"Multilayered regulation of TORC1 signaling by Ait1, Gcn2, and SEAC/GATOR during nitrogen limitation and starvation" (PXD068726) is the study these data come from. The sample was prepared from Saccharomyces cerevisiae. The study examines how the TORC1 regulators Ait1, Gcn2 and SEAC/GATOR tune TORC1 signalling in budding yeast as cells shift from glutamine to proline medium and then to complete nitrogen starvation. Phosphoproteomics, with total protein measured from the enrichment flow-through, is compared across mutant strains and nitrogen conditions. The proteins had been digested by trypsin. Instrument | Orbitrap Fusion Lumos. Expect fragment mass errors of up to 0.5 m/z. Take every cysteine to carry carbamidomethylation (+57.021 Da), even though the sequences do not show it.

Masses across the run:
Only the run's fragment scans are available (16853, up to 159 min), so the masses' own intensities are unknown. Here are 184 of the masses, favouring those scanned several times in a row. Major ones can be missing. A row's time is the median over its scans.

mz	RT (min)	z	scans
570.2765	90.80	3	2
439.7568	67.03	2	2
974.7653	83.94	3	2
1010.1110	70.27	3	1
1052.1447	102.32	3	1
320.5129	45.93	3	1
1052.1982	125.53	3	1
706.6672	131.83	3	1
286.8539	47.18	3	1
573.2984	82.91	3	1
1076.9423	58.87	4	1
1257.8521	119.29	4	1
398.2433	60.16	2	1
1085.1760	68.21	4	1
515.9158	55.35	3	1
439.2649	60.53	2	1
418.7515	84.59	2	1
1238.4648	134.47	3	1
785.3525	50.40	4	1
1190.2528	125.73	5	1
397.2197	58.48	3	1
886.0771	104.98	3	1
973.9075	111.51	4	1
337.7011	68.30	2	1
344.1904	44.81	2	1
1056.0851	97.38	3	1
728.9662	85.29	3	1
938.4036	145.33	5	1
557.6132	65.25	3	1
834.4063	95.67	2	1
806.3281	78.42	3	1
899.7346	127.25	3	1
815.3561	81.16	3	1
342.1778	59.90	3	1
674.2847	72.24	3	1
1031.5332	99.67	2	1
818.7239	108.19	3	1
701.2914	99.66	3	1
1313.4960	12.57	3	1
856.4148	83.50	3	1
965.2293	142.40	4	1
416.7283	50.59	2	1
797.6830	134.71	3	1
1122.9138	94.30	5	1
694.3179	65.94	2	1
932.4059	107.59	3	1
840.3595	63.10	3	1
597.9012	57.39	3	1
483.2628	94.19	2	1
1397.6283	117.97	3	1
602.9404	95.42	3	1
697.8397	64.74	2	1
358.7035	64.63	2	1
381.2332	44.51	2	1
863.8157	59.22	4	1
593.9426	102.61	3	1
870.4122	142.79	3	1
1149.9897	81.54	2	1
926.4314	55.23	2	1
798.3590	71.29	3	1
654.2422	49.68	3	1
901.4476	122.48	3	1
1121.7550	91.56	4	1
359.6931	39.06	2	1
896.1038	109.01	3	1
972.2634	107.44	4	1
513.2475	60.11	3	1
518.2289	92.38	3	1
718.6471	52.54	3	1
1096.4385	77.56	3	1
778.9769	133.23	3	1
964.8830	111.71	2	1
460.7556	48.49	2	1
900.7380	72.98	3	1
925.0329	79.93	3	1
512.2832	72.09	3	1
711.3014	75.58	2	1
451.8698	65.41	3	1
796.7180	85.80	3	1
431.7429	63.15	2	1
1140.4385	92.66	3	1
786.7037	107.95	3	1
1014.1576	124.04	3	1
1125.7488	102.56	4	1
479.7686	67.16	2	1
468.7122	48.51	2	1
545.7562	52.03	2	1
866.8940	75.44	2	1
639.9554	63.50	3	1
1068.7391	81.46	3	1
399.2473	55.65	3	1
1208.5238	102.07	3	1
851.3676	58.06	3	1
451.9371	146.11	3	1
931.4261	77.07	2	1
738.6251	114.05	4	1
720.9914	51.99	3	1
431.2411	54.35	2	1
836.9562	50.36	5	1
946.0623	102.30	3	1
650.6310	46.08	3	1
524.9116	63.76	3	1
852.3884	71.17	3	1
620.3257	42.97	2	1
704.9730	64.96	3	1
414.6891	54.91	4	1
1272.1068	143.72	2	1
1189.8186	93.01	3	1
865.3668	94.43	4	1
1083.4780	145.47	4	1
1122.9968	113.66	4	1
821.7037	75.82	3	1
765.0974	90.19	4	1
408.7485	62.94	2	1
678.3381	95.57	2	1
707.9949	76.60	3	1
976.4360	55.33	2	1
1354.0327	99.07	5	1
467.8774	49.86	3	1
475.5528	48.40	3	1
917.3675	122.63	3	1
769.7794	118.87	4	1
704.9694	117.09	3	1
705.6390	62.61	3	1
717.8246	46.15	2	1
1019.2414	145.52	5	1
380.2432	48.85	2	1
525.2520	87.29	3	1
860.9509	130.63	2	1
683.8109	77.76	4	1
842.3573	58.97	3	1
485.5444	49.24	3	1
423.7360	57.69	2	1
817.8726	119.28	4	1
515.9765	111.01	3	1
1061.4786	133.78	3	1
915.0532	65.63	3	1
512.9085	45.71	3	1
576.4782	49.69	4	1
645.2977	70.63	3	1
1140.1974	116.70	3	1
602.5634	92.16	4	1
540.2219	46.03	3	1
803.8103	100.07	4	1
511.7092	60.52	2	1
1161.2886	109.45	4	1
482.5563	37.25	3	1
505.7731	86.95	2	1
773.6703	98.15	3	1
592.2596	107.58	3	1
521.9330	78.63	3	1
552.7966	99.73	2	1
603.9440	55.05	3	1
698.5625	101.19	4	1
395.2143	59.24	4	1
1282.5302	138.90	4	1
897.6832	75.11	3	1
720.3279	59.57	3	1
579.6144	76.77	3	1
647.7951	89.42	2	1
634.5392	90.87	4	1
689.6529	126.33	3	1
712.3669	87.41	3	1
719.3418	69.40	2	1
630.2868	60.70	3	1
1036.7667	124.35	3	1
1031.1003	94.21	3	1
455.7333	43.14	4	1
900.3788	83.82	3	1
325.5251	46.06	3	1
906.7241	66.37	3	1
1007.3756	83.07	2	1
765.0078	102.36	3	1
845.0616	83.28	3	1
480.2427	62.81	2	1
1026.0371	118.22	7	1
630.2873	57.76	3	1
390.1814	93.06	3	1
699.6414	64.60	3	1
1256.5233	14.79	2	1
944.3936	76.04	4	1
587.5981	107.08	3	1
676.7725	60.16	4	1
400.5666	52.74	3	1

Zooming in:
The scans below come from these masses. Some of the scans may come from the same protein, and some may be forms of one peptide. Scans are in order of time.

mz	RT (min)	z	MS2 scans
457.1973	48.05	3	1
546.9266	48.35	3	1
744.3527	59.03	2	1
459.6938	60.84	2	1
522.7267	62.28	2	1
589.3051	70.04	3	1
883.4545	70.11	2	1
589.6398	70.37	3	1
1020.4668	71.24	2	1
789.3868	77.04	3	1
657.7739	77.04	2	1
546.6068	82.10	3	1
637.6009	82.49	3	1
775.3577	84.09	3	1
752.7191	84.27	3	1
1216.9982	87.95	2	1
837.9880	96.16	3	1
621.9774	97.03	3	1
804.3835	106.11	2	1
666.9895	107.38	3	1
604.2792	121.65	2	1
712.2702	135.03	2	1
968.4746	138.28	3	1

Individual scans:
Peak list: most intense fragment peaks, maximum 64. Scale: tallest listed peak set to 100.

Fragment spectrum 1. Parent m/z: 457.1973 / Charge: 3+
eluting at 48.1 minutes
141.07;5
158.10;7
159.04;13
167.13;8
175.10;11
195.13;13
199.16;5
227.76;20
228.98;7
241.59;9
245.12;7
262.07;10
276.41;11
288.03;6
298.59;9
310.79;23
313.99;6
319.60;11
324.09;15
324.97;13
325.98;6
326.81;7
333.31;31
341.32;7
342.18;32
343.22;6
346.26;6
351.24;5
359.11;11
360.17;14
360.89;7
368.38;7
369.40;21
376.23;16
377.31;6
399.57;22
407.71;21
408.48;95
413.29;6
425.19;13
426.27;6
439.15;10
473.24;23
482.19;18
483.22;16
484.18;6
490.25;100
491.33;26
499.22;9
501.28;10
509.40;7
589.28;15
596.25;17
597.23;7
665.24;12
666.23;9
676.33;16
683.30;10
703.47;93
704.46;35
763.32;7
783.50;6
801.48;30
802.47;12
Annotated peaks:
- 175.10: y1 +R
- 376.23: y3 +NS
- 490.25: y4 +N
- 589.28: y5 +V
- 676.33: y6 +S
- 195.13: b2 +HG
- 342.18: b3 +F
- 158.10: y1-NH3
- 245.12: y2-NH3
- 473.24: y4-NH3
- 425.19: b4-H3PO4
- 482.19: b5-H3PO4
- 241.59: b5-H3PO4^2
- 596.25: b6-H3PO4
- 298.59: b6-H3PO4^2
- 683.30: b7-H3PO4
- 763.32: b7-H2O
- 167.13: a2
- 262.07: y2 or b4^2
- 377.31: y3 M+1
- 491.33: y4 M+1
- 597.23: b6-H3PO4 M+1
Peptide matches:
#1 HGFT[+79.9663]GNSVNNSR, highly likely, 90%
#2 HGFTGNS[+79.9663]VNNSR, less likely, 10%
The doubt is over which residue is modified.
Source protein: Actin-regulating kinase PRK1 (PRK1, P40494)

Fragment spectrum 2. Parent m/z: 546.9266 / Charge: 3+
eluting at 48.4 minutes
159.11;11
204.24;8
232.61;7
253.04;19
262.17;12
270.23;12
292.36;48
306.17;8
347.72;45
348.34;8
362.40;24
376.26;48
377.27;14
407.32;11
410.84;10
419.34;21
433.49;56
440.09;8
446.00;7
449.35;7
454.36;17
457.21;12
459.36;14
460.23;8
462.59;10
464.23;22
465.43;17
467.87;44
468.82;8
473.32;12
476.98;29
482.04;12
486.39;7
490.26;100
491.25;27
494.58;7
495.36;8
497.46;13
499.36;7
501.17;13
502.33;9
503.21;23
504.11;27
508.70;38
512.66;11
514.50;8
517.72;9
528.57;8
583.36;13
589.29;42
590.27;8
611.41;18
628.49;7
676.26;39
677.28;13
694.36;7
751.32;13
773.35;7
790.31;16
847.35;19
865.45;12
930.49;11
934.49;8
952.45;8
Against scan 1, this peptide measures about 269.19 Da heavier. Shared peaks include scan 1's y3, y4, y5 and y6. Moved by the same mass: scan 1's b2 to 464.23 (b4 here), b3 to 611.41 (b5 here).
Annotated peaks:
- 262.17: y2 +SR
- 376.26: y3 +N
- 490.26: y4 +N
- 589.29: y5 +V
- 676.26: y6 +S
- 790.31: y7 +N
- 847.35: y8 +G
- 270.23: b2 +LR
- 407.32: b3 +H
- 204.24: b3^2
- 464.23: b4 +G
- 232.61: b4^2
- 611.41: b5 +F
- 306.17: b5^2
- 773.35: y7-NH3
- 694.36: b6-H3PO4
- 347.72: b6-H3PO4^2
- 865.45: b8-H3PO4
- 433.49: b8-H3PO4^2
- 952.45: b9-H3PO4
- 583.36: b11-H3PO4^2 or a5
- 377.27: y3 M+1
- 491.25: y4 M+1
- 590.27: y5 M+1
- 677.28: y6 M+1
Peptide matches:
#1 LRHGFT[+79.9663]GNSVNNSR, almost certain, 99%
Source protein: Actin-regulating kinase PRK1 (PRK1, P40494)

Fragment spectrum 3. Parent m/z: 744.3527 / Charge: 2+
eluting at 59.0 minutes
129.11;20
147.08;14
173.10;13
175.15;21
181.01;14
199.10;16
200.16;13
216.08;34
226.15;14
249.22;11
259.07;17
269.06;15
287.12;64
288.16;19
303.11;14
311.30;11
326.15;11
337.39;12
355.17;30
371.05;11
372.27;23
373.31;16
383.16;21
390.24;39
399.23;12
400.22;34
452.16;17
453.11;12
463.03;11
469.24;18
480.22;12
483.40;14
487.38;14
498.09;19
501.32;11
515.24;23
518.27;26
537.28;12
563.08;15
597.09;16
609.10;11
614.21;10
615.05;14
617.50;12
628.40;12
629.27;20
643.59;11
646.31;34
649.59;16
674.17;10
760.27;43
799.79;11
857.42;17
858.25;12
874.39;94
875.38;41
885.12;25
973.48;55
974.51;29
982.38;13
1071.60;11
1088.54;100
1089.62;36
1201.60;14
Annotated peaks:
- 175.15: y1 +R
- 303.11: y2 +Q
- 390.24: y3 +S
- 518.27: y4 +Q
- 646.31: y5 +Q
- 760.27: y6 +N
- 874.39: y7 +N
- 973.48: y8 +V
- 1088.54: y9 +D
- 1201.60: y10 +L
- 173.10: b2 +N[+0.9840]G
- 287.12: b3 +N
- 400.22: b4 +L
- 515.24: b5 +D
- 614.21: b6 +V
- 629.27: y5-NH3
- 857.42: y7-NH3
- 269.06: b3-H2O
- 383.16: b4-NH3
- 259.07: a3
- 487.38: y8^2 or a5
- 875.38: y7 M+1
- 974.51: y8 M+1
- 1089.62: y9 M+1
Peptide matches:
#1 N[+0.9840]GNLDVNNQQSQR, highly likely, 95%
Source protein: Serine/threonine-protein kinase GIN4 (GIN4, Q12263)

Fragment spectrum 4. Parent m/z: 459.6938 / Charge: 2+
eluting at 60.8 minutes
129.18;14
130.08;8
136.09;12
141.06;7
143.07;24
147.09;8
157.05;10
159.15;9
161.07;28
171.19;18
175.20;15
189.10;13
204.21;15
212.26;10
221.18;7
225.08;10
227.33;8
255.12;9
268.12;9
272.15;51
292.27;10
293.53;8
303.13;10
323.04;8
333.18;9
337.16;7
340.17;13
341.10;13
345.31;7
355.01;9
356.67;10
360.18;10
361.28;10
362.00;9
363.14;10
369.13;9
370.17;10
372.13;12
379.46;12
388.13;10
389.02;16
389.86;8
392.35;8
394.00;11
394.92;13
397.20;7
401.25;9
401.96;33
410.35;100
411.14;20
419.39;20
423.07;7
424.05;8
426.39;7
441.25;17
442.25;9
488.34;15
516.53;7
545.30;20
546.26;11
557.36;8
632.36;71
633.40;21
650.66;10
Annotated peaks:
- 175.20: y1 +R
- 272.15: y2 +P
- 189.10: b2 +ST
- 333.18: b4 +SG
- 488.34: y4-H3PO4
- 545.30: y5-H3PO4
- 632.36: y6-H3PO4
- 171.19: b2-H2O
- 161.07: a2
- 410.35: parent-H3PO4^2
- 633.40: y6-H3PO4 M+1
Peptide matches:
#1 STSGFS[+79.9663]PR, highly likely, 95%
Source protein: Negative regulator of sporulation MDS3 (MDS3, P53094)

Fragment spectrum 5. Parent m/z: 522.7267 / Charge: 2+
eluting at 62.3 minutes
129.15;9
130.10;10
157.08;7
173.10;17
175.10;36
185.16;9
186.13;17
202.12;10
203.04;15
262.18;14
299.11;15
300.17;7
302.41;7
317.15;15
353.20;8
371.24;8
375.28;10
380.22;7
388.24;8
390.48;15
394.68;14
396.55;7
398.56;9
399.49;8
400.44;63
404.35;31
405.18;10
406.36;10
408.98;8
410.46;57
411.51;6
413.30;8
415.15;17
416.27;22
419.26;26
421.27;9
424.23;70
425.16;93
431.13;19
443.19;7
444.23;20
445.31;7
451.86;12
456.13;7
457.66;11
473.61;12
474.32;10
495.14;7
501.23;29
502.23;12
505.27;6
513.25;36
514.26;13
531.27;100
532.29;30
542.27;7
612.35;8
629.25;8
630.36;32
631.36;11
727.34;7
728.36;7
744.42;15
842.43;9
Annotated peaks:
- 262.18: y2 +SR
- 375.28: y3 +L
- 542.27: y4 +S[+79.9663]
- 629.25: y5 +S
- 842.43: y7 +NV
- 203.04: b2 +DS
- 317.15: b3 +N
- 157.08: y1-H2O
- 444.23: y4-H3PO4
- 531.27: y5-H3PO4
- 612.35: y5-NH3
- 630.36: y6-H3PO4
- 744.42: y7-H3PO4
- 185.16: b2-H2O
- 299.11: b3-H2O
- 388.24: a4
- 175.10: y1 or a2
- 416.27: b4 or y8-H3PO4^2
- 513.25: parent-H2O^2
- 445.31: y4-H3PO4 M+1
- 532.29: y5-H3PO4 M+1
- 631.36: y6-H3PO4 M+1
Peptide matches:
#1 DSNVSS[+79.9663]LSR, highly likely, 95%
Source protein: Sugar utilization regulatory protein IMP2 (IMP2', P32351)

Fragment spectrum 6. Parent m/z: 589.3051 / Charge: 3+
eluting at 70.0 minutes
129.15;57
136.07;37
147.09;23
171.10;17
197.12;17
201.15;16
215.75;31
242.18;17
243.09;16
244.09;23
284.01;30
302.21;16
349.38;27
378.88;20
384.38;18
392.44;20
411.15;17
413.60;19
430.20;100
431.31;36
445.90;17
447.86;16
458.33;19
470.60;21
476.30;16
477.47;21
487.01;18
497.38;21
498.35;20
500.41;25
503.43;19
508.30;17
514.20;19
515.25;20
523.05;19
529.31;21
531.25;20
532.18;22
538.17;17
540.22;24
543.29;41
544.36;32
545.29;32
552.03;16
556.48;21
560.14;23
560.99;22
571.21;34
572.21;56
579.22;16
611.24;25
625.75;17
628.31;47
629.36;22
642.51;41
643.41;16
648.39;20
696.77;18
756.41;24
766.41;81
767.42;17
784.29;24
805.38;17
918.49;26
Annotated peaks:
- 531.25: y5
- 628.31: y6 +P
- 242.18: b2 +KL
- 543.29: b5 +STI
- 642.51: b6 +V
- 756.41: b7 +N
- 378.88: b7^2
- 244.09: y2-H2O
- 611.24: y6-NH3
- 215.75: b4^2 or y4^2
- 430.20: y4 or b4
- 514.20: y5-NH3 or y10-H3PO4^2
- 629.36: y6 M+1
- 643.41: b6 M+1
Peptide matches:
#1 KLSTIVNQSS[+79.9663]PTPASR, highly likely, 85%
#2 KLSTIVNQS[+79.9663]SPTPASR, less likely, 15%
The doubt is over which residue is modified.
Source protein: Serine/threonine-protein kinase GIN4 (GIN4, Q12263)

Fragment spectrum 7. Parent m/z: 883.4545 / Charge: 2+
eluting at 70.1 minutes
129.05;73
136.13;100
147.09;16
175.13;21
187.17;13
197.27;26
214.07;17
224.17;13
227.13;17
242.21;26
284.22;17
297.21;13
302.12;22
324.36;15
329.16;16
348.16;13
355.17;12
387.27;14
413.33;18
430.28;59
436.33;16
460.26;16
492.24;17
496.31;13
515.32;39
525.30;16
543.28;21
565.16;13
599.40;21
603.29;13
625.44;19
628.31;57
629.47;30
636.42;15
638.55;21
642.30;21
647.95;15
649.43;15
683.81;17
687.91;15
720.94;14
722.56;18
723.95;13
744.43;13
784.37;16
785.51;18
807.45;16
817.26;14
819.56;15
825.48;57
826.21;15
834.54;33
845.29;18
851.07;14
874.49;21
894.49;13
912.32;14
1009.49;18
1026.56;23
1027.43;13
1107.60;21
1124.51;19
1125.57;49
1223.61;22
The same neutral mass as scan 6, at another charge and at about the same time. The peaks in common include that scan's b2, b5, b6 and y6.
Annotated peaks:
- 175.13: y1 +R
- 628.31: y6
- 1124.51: y10
- 1223.61: y11 +V
- 819.56: y15^2
- 242.21: b2 +KL
- 329.16: b3 +S
- 543.28: b5 +TI
- 642.30: b6 +V
- 784.37: y8-H3PO4
- 1026.56: y10-H3PO4
- 1125.57: y11-H3PO4
- 224.17: b2-H2O
- 413.33: b4-NH3
- 525.30: b5-H2O
- 625.44: b6-NH3
- 515.32: a5
- 430.28: y4 or b4
- 834.54: parent-H3PO4^2
- 874.49: parent-H2O^2
- 629.47: y6 M+1
- 1027.43: y10-H3PO4 M+1
Peptide matches:
#1 KLSTIVNQSS[+79.9663]PTPASR, highly likely, 85%
#2 KLSTIVNQS[+79.9663]SPTPASR, less likely, 10%
The doubt is over which residue is modified.
Source protein: Serine/threonine-protein kinase GIN4 (GIN4, Q12263)

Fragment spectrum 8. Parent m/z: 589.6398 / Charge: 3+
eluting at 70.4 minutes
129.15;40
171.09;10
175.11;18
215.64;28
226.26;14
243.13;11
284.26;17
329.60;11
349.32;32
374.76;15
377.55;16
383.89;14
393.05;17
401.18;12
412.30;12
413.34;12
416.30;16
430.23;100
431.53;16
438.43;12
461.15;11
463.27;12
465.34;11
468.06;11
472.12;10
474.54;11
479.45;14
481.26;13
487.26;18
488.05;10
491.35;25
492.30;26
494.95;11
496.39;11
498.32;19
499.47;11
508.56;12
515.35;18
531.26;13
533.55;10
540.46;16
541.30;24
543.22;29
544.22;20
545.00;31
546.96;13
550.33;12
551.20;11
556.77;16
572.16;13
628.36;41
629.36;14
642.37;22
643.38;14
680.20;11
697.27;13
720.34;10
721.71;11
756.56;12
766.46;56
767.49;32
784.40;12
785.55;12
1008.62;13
Annotated peaks:
- 175.11: y1 +R
- 531.26: y5
- 628.36: y6 +P
- 642.37: b6
- 697.27: y7-H3PO4
- 349.32: y7-H3PO4^2
- 784.40: y8-H3PO4
- 515.35: a5
- 215.64: b4^2 or y4^2
- 412.30: b4-H2O or y4-H2O
- 430.23: y4 or b4
- 556.77: parent-H3PO4^3
- 629.36: y6 M+1
Peptide matches:
#1 KLSTIVNQSS[+79.9663]PTPASR selected as M+1, highly likely, 90%
#2 KLSTIVNQS[+79.9663]SPTPASR selected as M+1, less likely, 5%
The doubt is over which residue is modified.
Source protein: Serine/threonine-protein kinase GIN4 (GIN4, Q12263)

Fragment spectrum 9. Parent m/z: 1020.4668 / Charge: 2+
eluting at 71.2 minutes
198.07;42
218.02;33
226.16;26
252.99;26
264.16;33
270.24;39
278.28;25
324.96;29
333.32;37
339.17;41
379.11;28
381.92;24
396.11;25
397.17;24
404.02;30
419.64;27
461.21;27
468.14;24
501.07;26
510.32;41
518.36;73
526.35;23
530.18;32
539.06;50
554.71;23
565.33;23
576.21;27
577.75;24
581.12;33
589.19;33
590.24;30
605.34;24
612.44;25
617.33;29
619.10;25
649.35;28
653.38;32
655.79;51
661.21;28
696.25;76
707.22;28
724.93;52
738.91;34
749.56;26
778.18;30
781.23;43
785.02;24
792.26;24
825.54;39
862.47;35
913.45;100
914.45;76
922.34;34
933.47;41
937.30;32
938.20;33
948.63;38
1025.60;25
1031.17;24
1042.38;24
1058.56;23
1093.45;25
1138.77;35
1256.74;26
Annotated peaks:
- 218.02: y2 +AK
- 333.32: y3 +D
- 404.02: y4 +A
- 518.36: y5 +N
- 589.19: y6 +A
- 913.45: y9 +PQV
- 1256.74: y12 +NTQ
- 270.24: b3-H3PO4
Peptide matches:
#1 TS[+79.9663]VSEAQNTQPQVANADAK selected as M+1, less likely, 35%
#2 TSVS[+79.9663]EAQNTQPQVANADAK selected as M+1, less likely, 25%
#3 T[+79.9663]SVSEAQNTQPQVANADAK selected as M+1, less likely, 25%
The doubt is over which residue is modified.
Source protein: Negative regulator of sporulation MDS3 (MDS3, P53094)

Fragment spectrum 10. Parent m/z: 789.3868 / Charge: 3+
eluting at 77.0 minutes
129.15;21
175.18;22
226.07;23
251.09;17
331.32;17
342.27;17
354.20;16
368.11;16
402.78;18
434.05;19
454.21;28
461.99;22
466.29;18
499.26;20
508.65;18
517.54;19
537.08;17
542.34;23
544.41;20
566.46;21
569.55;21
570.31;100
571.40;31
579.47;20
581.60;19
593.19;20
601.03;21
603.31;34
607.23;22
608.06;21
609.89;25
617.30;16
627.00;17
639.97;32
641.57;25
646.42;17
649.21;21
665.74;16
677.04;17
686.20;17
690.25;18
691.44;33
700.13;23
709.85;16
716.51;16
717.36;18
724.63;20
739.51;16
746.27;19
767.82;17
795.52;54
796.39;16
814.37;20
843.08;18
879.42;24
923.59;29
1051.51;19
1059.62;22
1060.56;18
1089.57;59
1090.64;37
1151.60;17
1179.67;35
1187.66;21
Annotated peaks:
- 175.18: y1 +R
- 342.27: y2 +S[+79.9663]
- 542.34: y4 +LS
- 814.37: y7 +NAS
- 1187.66: y10 +PLY
- 570.31: b5
- 795.52: b7 +PQ
- 923.59: b8 +Q
- 1051.51: b9 +Q
- 1179.67: b10 +Q
- 331.32: y3-H3PO4
- 716.51: y7-H3PO4
- 879.42: y8-H3PO4
- 581.60: b10-H2O^2
- 129.15: a1
- 571.40: b5 M+1
Peptide matches:
#1 RPTSQPQQQQPLYNASLSS[+79.9663]R, more likely than not, 65%
#2 RPTSQPQQQQPLYNASLS[+79.9663]SR, less likely, 20%
#3 RPTSQPQQQQPLYNAS[+79.9663]LSSR, less likely, 10%
The doubt is over which residue is modified.
Source protein: Serine/threonine-protein kinase Haspin homolog ALK1 (ALK1, P43633)

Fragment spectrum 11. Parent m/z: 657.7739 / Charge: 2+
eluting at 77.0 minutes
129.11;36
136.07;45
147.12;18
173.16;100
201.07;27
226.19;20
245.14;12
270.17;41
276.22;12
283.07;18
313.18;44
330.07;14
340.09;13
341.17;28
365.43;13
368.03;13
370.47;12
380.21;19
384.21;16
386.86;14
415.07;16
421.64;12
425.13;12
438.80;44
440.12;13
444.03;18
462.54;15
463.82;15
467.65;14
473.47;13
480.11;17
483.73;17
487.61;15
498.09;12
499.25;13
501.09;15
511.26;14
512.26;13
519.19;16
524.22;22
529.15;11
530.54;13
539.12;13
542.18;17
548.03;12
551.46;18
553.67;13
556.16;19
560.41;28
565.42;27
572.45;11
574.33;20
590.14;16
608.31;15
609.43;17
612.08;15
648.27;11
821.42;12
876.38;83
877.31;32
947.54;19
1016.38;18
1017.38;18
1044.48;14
Annotated peaks:
- 147.12: y1 +K
- 276.22: y2 +E
- 519.19: y4 +NE
- 648.27: y5 +E
- 876.38: y7 +PM
- 438.80: y7^2
- 947.54: y8 +A
- 201.07: b2 +SI
- 368.03: b3 +S[+79.9663]
- 129.11: y1-H2O
- 1016.38: y9-H3PO4
- 270.17: b3-H3PO4
- 341.17: b4-H3PO4
- 173.16: a2
- 340.09: a3
- 877.31: y7 M+1
Peptide matches:
#1 SIS[+79.9663]APMENEEK, highly likely, 85%
#2 S[+79.9663]ISAPMENEEK, less likely, 15%
The doubt is over which residue is modified.
Source protein: Serine/threonine-protein kinase GIN4 (GIN4, Q12263)

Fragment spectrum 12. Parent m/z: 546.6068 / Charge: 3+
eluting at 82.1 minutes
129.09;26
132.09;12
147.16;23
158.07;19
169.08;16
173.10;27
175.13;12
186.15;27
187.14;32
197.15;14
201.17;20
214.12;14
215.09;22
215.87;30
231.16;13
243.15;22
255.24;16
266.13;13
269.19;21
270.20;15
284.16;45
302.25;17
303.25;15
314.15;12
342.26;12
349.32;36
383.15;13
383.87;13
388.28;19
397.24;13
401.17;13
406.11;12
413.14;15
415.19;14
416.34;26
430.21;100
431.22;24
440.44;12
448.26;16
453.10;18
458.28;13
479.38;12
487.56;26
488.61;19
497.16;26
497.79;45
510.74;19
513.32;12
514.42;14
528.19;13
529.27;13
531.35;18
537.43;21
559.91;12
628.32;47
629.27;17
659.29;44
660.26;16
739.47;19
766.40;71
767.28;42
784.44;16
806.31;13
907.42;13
Relative to scan 7, this peptide measures about 128.10 Da lighter. Shared peaks include scan 7's y1. Moved by the same mass: scan 7's b3 to 201.17 (b2 here), b5 to 415.19 (b4 here).
Annotated peaks:
- 175.13: y1 +R
- 430.21: y4 +PAS
- 531.35: y5 +T
- 201.17: b2 +LS
- 302.25: b3 +T
- 415.19: b4 +I
- 349.32: y7-H3PO4^2
- 284.16: b3-H2O
- 397.24: b4-H2O
- 173.10: a2
- 628.32: y6 or b6
- 431.22: y4 M+1
Peptide matches:
#1 LSTIVNQSS[+79.9663]PTPASR, highly likely, 95%
Source protein: Serine/threonine-protein kinase GIN4 (GIN4, Q12263)

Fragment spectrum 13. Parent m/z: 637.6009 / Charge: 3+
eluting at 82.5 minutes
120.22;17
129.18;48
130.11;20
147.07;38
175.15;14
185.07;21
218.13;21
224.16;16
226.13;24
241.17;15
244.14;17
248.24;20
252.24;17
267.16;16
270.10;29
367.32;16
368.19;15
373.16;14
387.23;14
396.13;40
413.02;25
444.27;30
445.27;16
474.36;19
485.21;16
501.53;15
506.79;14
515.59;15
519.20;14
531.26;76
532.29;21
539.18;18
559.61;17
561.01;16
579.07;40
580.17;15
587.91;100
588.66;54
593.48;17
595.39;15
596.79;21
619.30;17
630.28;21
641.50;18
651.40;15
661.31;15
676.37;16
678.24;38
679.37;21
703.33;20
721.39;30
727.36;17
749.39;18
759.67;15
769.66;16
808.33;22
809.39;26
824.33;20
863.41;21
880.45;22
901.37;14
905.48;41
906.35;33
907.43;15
Annotated peaks:
- 175.15: y1 +R
- 373.16: y3 +TP
- 444.27: y4 +A
- 531.26: y5 +S
- 678.24: y6 +F
- 749.39: y7 +A
- 863.41: y8 +N
- 244.14: b2 +RS
- 769.66: b13^2
- 226.13: b2-H2O
- 129.18: a1
- 661.31: y6-NH3 or a5
- 120.22: F immonium
- 532.29: y5 M+1
- 679.37: y6 M+1
Peptide matches:
#1 RSS[+79.9663]T[+79.9663]PETENAFSATPR, less likely, 35%
#2 RSST[+79.9663]PET[+79.9663]ENAFSATPR, less likely, 25%
#3 RS[+79.9663]ST[+79.9663]PETENAFSATPR, less likely, 15%
#4 RSS[+79.9663]TPET[+79.9663]ENAFSATPR, less likely, 10%
The doubt is over which residue is modified.
Source protein: Negative regulator of sporulation MDS3 (MDS3, P53094)

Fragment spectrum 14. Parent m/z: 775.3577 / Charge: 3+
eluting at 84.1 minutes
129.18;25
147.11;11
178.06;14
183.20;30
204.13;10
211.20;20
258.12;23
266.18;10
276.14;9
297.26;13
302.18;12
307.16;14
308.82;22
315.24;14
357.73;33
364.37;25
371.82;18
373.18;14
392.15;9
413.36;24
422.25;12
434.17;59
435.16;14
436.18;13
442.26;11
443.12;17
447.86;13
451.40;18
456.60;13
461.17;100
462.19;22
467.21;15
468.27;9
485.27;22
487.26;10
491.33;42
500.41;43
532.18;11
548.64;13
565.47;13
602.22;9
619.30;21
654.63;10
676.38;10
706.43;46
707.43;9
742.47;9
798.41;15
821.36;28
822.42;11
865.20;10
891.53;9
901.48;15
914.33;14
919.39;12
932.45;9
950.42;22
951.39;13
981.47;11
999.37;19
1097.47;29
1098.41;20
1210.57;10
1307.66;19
Annotated peaks:
- 147.11: y1 +K
- 204.13: y2 +G
- 461.17: y4 +PC
- 619.30: y6 +GT
- 706.43: y7 +S
- 821.36: y8 +D
- 950.42: y9 +E
- 1097.47: y10 +F
- 1210.57: y11 +L
- 1307.66: y12 +P
- 532.18: b4
- 315.24: b5^2 +P
- 371.82: b6^2 +L
- 422.25: b7^2 +T
- 297.26: b3-H3PO4
- 434.17: b4-H3PO4
- 266.18: b5-H3PO4^2
- 373.18: b7-H3PO4^2
- 500.41: b9-H2O^2
- 565.47: b11-H3PO4^2
- 129.18: a1
- 654.63: y12^2 or b18^3
- 435.16: b4-H3PO4 M+1
- 462.19: y4 M+1
- 707.43: y7 M+1
- 822.42: y8 M+1
- 951.39: y9 M+1
- 1098.41: y10 M+1
Peptide matches:
#1 RAS[+79.9663]HPLTSSPLFEDSGTPCGK, highly likely, 95%
Source protein: Negative regulator of sporulation MDS3 (MDS3, P53094)

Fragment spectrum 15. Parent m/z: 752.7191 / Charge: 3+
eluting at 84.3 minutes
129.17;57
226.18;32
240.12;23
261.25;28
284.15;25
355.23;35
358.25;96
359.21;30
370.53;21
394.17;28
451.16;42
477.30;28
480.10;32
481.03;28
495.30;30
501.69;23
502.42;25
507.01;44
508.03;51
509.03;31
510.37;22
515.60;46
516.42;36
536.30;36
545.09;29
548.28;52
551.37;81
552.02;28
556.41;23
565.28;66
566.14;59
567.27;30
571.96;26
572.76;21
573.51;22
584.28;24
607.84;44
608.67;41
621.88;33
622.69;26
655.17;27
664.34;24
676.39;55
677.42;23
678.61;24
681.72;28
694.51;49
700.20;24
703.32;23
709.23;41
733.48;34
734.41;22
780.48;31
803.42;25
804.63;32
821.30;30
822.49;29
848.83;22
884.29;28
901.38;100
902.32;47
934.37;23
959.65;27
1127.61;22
Annotated peaks:
- 1127.61: y10
- 621.88: b10^2
- 129.17: y1-H2O
- 664.34: b6-NH3
Peptide matches:
#1 KNILPDLS[+79.9663]S[+79.9663]NALETKPARK selected as M+1, less likely, 20%
#2 VAS[+79.9663]LPYASLKGIGQPWDAFR, less likely, 10%
Different peptides fit this precursor.
Source protein: Nuclear segregation protein BFR1 (BFR1, P38934), if the peptide is right

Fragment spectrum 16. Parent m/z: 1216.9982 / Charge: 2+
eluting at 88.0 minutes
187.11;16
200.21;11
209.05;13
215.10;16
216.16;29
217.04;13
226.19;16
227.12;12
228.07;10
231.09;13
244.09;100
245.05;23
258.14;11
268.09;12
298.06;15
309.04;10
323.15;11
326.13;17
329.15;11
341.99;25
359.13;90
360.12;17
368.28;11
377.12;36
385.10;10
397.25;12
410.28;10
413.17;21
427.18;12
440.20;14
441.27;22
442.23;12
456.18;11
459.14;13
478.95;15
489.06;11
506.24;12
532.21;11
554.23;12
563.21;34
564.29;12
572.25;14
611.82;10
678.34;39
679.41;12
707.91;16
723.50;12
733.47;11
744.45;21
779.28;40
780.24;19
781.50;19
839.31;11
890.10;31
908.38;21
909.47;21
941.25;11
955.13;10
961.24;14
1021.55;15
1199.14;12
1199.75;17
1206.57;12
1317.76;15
Annotated peaks:
- 377.12: y3 +TEK
- 506.24: y4 +E
- 563.21: y5 +G
- 678.34: y6 +D
- 779.28: y7 +T
- 908.38: y8 +E
- 1021.55: y9 +I
- 244.09: b2 +NE
- 359.13: b3 +D
- 572.25: b5 +VN
- 258.14: y2-H2O
- 341.99: b3-NH3
- 440.20: b4-H2O
- 554.23: b5-H2O
- 216.16: a2
- 360.12: b3 M+1
- 564.29: y5 M+1
- 679.41: y6 M+1
- 780.24: y7 M+1
Peptide matches:
#1 NEDVNIDSNQS[+79.9663]DIETDGETEK selected as M+1, about even, 50%
#2 NEDVNIDS[+79.9663]NQSDIETDGETEK selected as M+1, about even, 50%
The doubt is over which residue is modified.
Source protein: Conserved oligomeric Golgi complex subunit 4 (COG4, Q06096)

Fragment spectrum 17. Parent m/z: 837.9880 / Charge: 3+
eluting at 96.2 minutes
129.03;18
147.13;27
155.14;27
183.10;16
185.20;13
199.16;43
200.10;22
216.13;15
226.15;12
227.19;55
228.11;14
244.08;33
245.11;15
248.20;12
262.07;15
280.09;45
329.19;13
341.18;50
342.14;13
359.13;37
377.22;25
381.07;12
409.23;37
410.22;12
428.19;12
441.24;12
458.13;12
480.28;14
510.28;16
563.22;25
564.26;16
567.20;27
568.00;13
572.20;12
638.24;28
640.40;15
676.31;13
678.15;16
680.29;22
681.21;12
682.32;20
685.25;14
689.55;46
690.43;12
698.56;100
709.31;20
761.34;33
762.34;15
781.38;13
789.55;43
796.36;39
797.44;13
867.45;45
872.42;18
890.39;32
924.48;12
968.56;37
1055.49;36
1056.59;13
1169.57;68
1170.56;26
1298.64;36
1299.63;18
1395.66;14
Annotated peaks:
- 147.13: y1 +K
- 377.22: y3 +TE
- 563.22: y5 +GE
- 678.15: y6 +D
- 244.08: b2 +NE
- 359.13: b3 +D
- 458.13: b4 +V
- 572.20: b5 +N
- 685.25: b6 +I
- 129.03: y1-H2O
- 761.34: y7-H3PO4
- 890.39: y8-H3PO4
- 226.15: b2-H2O
- 341.18: b3-H2O
- 441.24: b4-NH3
- 216.13: a2
- 762.34: y7-H3PO4 M+1
Peptide matches:
#1 NEDVNIDSNQS[+79.9663]DIET[+79.9663]DGETEK, about even, 60%
#2 NEDVNIDS[+79.9663]NQSDIET[+79.9663]DGETEK, less likely, 30%
#3 NEDVNIDS[+79.9663]NQS[+79.9663]DIETDGETEK, less likely, 5%
The doubt is over which residue is modified.
Source protein: Conserved oligomeric Golgi complex subunit 4 (COG4, Q06096)

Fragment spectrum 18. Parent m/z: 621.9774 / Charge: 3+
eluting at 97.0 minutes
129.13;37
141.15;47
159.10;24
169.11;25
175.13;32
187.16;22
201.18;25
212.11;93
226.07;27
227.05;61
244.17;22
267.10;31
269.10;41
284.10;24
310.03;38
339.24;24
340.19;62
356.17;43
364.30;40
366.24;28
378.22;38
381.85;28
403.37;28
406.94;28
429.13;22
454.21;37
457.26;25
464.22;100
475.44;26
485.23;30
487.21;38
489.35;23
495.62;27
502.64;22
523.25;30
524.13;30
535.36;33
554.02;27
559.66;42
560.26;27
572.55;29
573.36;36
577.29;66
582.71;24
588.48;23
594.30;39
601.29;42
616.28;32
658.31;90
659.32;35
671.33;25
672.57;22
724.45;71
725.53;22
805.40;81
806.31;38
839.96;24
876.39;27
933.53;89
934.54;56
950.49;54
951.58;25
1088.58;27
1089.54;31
Annotated peaks:
- 175.13: y1 +R
- 464.22: y4 +TST
- 577.29: y5 +I
- 724.45: y6 +F
- 950.49: y8 +PE
- 559.66: y9^2 +S[+79.9663]
- 671.33: y11^2 +HS
- 169.11: b2 +AP
- 523.25: b5 +QII
- 554.02: y10-H3PO4^2
- 457.26: b9-H3PO4^2
- 141.15: a2
- 269.10: a3
- 560.26: y5-NH3 or y14-H2O^3
- 616.28: parent-H2O^3
- 725.53: y6 M+1
- 951.58: y8 M+1
Peptide matches:
#1 APQIIHSS[+79.9663]PEFITSTR, more likely than not, 80%
#2 APQIIHS[+79.9663]SPEFITSTR, less likely, 15%
The doubt is over which residue is modified.
Source protein: Nutrient and stress factor 1 (USV1, Q12132)

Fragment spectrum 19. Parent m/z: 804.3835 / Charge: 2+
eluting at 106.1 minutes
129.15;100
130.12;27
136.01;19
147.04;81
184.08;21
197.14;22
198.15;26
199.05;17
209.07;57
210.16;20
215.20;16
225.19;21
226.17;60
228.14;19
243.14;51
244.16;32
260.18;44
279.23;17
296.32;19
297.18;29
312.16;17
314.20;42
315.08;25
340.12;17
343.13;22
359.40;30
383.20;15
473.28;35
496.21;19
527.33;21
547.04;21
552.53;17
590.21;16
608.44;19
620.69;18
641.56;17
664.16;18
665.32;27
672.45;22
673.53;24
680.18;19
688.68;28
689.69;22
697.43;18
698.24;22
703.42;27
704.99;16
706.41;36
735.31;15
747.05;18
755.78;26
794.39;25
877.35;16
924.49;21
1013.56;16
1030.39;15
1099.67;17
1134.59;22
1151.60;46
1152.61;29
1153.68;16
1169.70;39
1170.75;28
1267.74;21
Annotated peaks:
- 147.04: y1 +K
- 260.18: y2 +L
- 359.40: y3 +V
- 473.28: y4 +N
- 673.53: y6 +SL
- 243.14: b2 +NK
- 314.20: b3 +A
- 129.15: y1-H2O
- 225.19: b2-H2O
- 226.17: b2-NH3
- 297.18: b3-NH3
- 383.20: b4-H3PO4
- 1151.60: b11-H3PO4
- 215.20: a2
- 1152.61: b11-H3PO4 M+1
Peptide matches:
#1 NKAS[+79.9663]SSS[+79.9663]LSLNVLK, less likely, 20%
#2 NKAS[+79.9663]SS[+79.9663]SLSLNVLK, less likely, 15%
#3 NKAS[+79.9663]S[+79.9663]SSLSLNVLK, less likely, 15%
#4 NKASSS[+79.9663]S[+79.9663]LSLNVLK, less likely, 10%
The doubt is over which residue is modified.
Source protein: Serine/threonine-protein kinase Haspin homolog ALK1 (ALK1, P43633), if the peptide is right

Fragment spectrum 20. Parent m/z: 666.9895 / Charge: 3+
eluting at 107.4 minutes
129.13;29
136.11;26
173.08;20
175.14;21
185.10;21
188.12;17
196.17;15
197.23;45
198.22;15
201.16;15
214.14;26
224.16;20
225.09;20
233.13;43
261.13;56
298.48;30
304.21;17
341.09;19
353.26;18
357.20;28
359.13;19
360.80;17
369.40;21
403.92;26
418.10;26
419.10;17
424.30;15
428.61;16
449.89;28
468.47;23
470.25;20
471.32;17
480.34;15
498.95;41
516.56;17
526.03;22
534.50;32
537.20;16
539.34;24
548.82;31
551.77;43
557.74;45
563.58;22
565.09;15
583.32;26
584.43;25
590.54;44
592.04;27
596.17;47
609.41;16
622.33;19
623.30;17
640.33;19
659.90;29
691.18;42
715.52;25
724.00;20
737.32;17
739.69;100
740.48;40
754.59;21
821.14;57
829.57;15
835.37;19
Annotated peaks:
- 175.14: y1 +R
- 304.21: y2 +E
- 261.13: b2 +ME
- 424.30: b3 +Y
- 498.95: y8-H3PO4^2
- 534.50: y9-H3PO4^2
- 821.14: y14-H3PO4^2
- 233.13: a2
- 691.18: y12-H3PO4^2 or b12-H2O^2
- 739.69: y12^2 or y13-H3PO4^2
- 136.11: Y immonium
Peptide matches:
#1 MEYPSIIAPQRLS[+79.9663]EER, almost certain, 99%
Source protein: Serine/threonine-protein kinase GIN4 (GIN4, Q12263)

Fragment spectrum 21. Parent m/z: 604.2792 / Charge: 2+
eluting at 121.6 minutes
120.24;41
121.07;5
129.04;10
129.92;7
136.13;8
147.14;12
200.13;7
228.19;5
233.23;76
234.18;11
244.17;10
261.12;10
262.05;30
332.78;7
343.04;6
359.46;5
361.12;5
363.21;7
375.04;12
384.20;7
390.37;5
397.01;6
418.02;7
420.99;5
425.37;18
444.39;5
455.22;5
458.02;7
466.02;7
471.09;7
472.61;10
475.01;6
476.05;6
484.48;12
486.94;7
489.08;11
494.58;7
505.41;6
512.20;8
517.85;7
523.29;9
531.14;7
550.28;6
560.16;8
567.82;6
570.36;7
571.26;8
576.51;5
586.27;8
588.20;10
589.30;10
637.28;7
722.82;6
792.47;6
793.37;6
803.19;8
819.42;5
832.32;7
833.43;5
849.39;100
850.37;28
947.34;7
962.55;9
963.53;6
Annotated peaks:
- 147.14: y1 +K
- 262.05: y2 +D
- 375.04: y3 +I
- 489.08: y4 +N
- 803.19: y6 +S[+79.9663]F
- 947.34: y8 +GS
- 261.12: b2 +FL
- 129.04: y1-H2O
- 471.09: y4-H2O
- 792.47: y7-H3PO4
- 849.39: y8-H3PO4
- 425.37: y8-H3PO4^2
- 962.55: y9-H3PO4
- 233.23: a2
- 244.17: y2-H2O or b2-NH3
- 850.37: y8-H3PO4 M+1
Peptide matches:
#1 FLGSS[+79.9663]FNIDK, about even, 60%
#2 FLGS[+79.9663]SFNIDK, less likely, 35%
The doubt is over which residue is modified.
Source protein: Serine/threonine-protein kinase GIN4 (GIN4, Q12263)

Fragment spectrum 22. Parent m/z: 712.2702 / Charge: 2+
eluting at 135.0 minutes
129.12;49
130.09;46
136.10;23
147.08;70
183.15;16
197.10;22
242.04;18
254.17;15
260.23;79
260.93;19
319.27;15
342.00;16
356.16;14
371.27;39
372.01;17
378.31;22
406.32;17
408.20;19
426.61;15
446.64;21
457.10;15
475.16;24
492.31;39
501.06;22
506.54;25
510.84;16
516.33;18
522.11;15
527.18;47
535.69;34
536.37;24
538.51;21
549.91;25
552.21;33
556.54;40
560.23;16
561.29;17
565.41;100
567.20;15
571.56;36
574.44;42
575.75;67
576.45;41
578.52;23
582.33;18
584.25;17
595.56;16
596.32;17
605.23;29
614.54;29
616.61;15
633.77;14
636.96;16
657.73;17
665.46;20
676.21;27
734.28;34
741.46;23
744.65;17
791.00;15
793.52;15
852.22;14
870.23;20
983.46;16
Annotated peaks: -
Peptide matches: no peptide assigned

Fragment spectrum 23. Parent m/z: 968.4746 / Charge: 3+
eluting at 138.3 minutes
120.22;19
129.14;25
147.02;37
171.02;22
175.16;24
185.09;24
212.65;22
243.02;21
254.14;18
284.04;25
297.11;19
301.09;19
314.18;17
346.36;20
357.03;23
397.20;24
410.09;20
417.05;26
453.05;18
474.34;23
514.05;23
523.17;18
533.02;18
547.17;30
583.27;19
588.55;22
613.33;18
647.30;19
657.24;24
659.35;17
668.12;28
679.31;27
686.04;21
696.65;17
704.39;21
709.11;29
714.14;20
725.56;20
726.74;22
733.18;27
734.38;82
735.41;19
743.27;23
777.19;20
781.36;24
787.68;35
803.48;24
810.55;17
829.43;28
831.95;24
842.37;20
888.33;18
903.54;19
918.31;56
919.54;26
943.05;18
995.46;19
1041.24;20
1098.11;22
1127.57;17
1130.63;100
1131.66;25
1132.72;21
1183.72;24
Annotated peaks:
- 175.16: y1 +R
- 474.34: y4 +GIE
- 734.38: y6 +PY
- 1130.63: y10
- 704.39: b7
- 803.48: b8 +V
- 120.22: F immonium
- 735.41: y6 M+1
- 1131.66: y10 M+1
Peptide matches:
#1 AVFNTGNVSGTSIVGSTT[+79.9663]PDALPYGIER, about even, 40%
#2 AVFNTGNVS[+79.9663]GTSIVGSTTPDALPYGIER, less likely, 15%
#3 AVFNTGNVSGTSIVGS[+79.9663]TTPDALPYGIER, less likely, 10%
#4 AVFNTGNVSGTSIVGST[+79.9663]TPDALPYGIER, less likely, 10%
The doubt is over which residue is modified.
Source protein: Serine/threonine-protein kinase GIN4 (GIN4, Q12263), if the peptide is right

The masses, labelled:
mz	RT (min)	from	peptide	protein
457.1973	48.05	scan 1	HGFT[+79.9663]GNSVNNSR (site uncertain)	PRK1
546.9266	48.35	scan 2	LRHGFT[+79.9663]GNSVNNSR	PRK1
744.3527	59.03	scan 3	N[+0.9840]GNLDVNNQQSQR	GIN4
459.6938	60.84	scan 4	STSGFS[+79.9663]PR	MDS3
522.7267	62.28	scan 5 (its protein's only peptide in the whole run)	DSNVSS[+79.9663]LSR	IMP2' (rests on one peptide)
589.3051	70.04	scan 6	KLSTIVNQSS[+79.9663]PTPASR (site uncertain)	GIN4
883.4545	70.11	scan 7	KLSTIVNQSS[+79.9663]PTPASR (site uncertain)	GIN4
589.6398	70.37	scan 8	KLSTIVNQSS[+79.9663]PTPASR selected as M+1 (site uncertain)	GIN4
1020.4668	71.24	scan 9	TS[+79.9663]VSEAQNTQPQVANADAK selected as M+1 (site uncertain)	MDS3
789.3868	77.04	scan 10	RPTSQPQQQQPLYNASLSS[+79.9663]R (site uncertain)	ALK1
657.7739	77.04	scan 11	SIS[+79.9663]APMENEEK (site uncertain)	GIN4
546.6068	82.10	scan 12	LSTIVNQSS[+79.9663]PTPASR	GIN4
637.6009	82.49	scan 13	RSS[+79.9663]T[+79.9663]PETENAFSATPR (site uncertain)	MDS3
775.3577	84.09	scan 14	RAS[+79.9663]HPLTSSPLFEDSGTPCGK	MDS3
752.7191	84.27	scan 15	KNILPDLS[+79.9663]S[+79.9663]NALETKPARK selected as M+1 (only a guess)	BFR1, if the peptide is right
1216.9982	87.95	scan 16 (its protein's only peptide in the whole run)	NEDVNIDSNQS[+79.9663]DIETDGETEK selected as M+1 (site uncertain)	COG4 (rests on one peptide)
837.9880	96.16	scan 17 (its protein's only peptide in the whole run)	NEDVNIDSNQS[+79.9663]DIET[+79.9663]DGETEK (site uncertain)	COG4 (rests on one peptide)
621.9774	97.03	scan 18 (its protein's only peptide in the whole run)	APQIIHSS[+79.9663]PEFITSTR (site uncertain)	USV1 (rests on one peptide)
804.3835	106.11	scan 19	NKAS[+79.9663]SSS[+79.9663]LSLNVLK (only a guess)	ALK1, if the peptide is right
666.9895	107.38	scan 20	MEYPSIIAPQRLS[+79.9663]EER	GIN4
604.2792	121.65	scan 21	FLGSS[+79.9663]FNIDK (site uncertain)	GIN4
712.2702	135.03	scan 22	no label	-
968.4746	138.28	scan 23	AVFNTGNVSGTSIVGSTT[+79.9663]PDALPYGIER (only a guess)	GIN4, if the peptide is right

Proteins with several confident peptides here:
- Scans 1 and 2: 2 peptides of Actin-regulating kinase PRK1 (PRK1, P40494). These scans cover residues 548-561 of its 810 residues.
- Scans 3, 6, 7, 8, 11, 12, 20 and 21: 6 peptides of Serine/threonine-protein kinase GIN4 (GIN4, Q12263). These scans cover residues 451-466, 637-647, 716-725, 732-747 and 832-844 of its 1142 residues. Scan 23 may belong here too.
- Scans 4, 9, 13 and 14: 4 peptides of Negative regulator of sporulation MDS3 (MDS3, P53094). These scans cover residues 636-654, 779-799, 917-932 and 1202-1209 of its 1487 residues.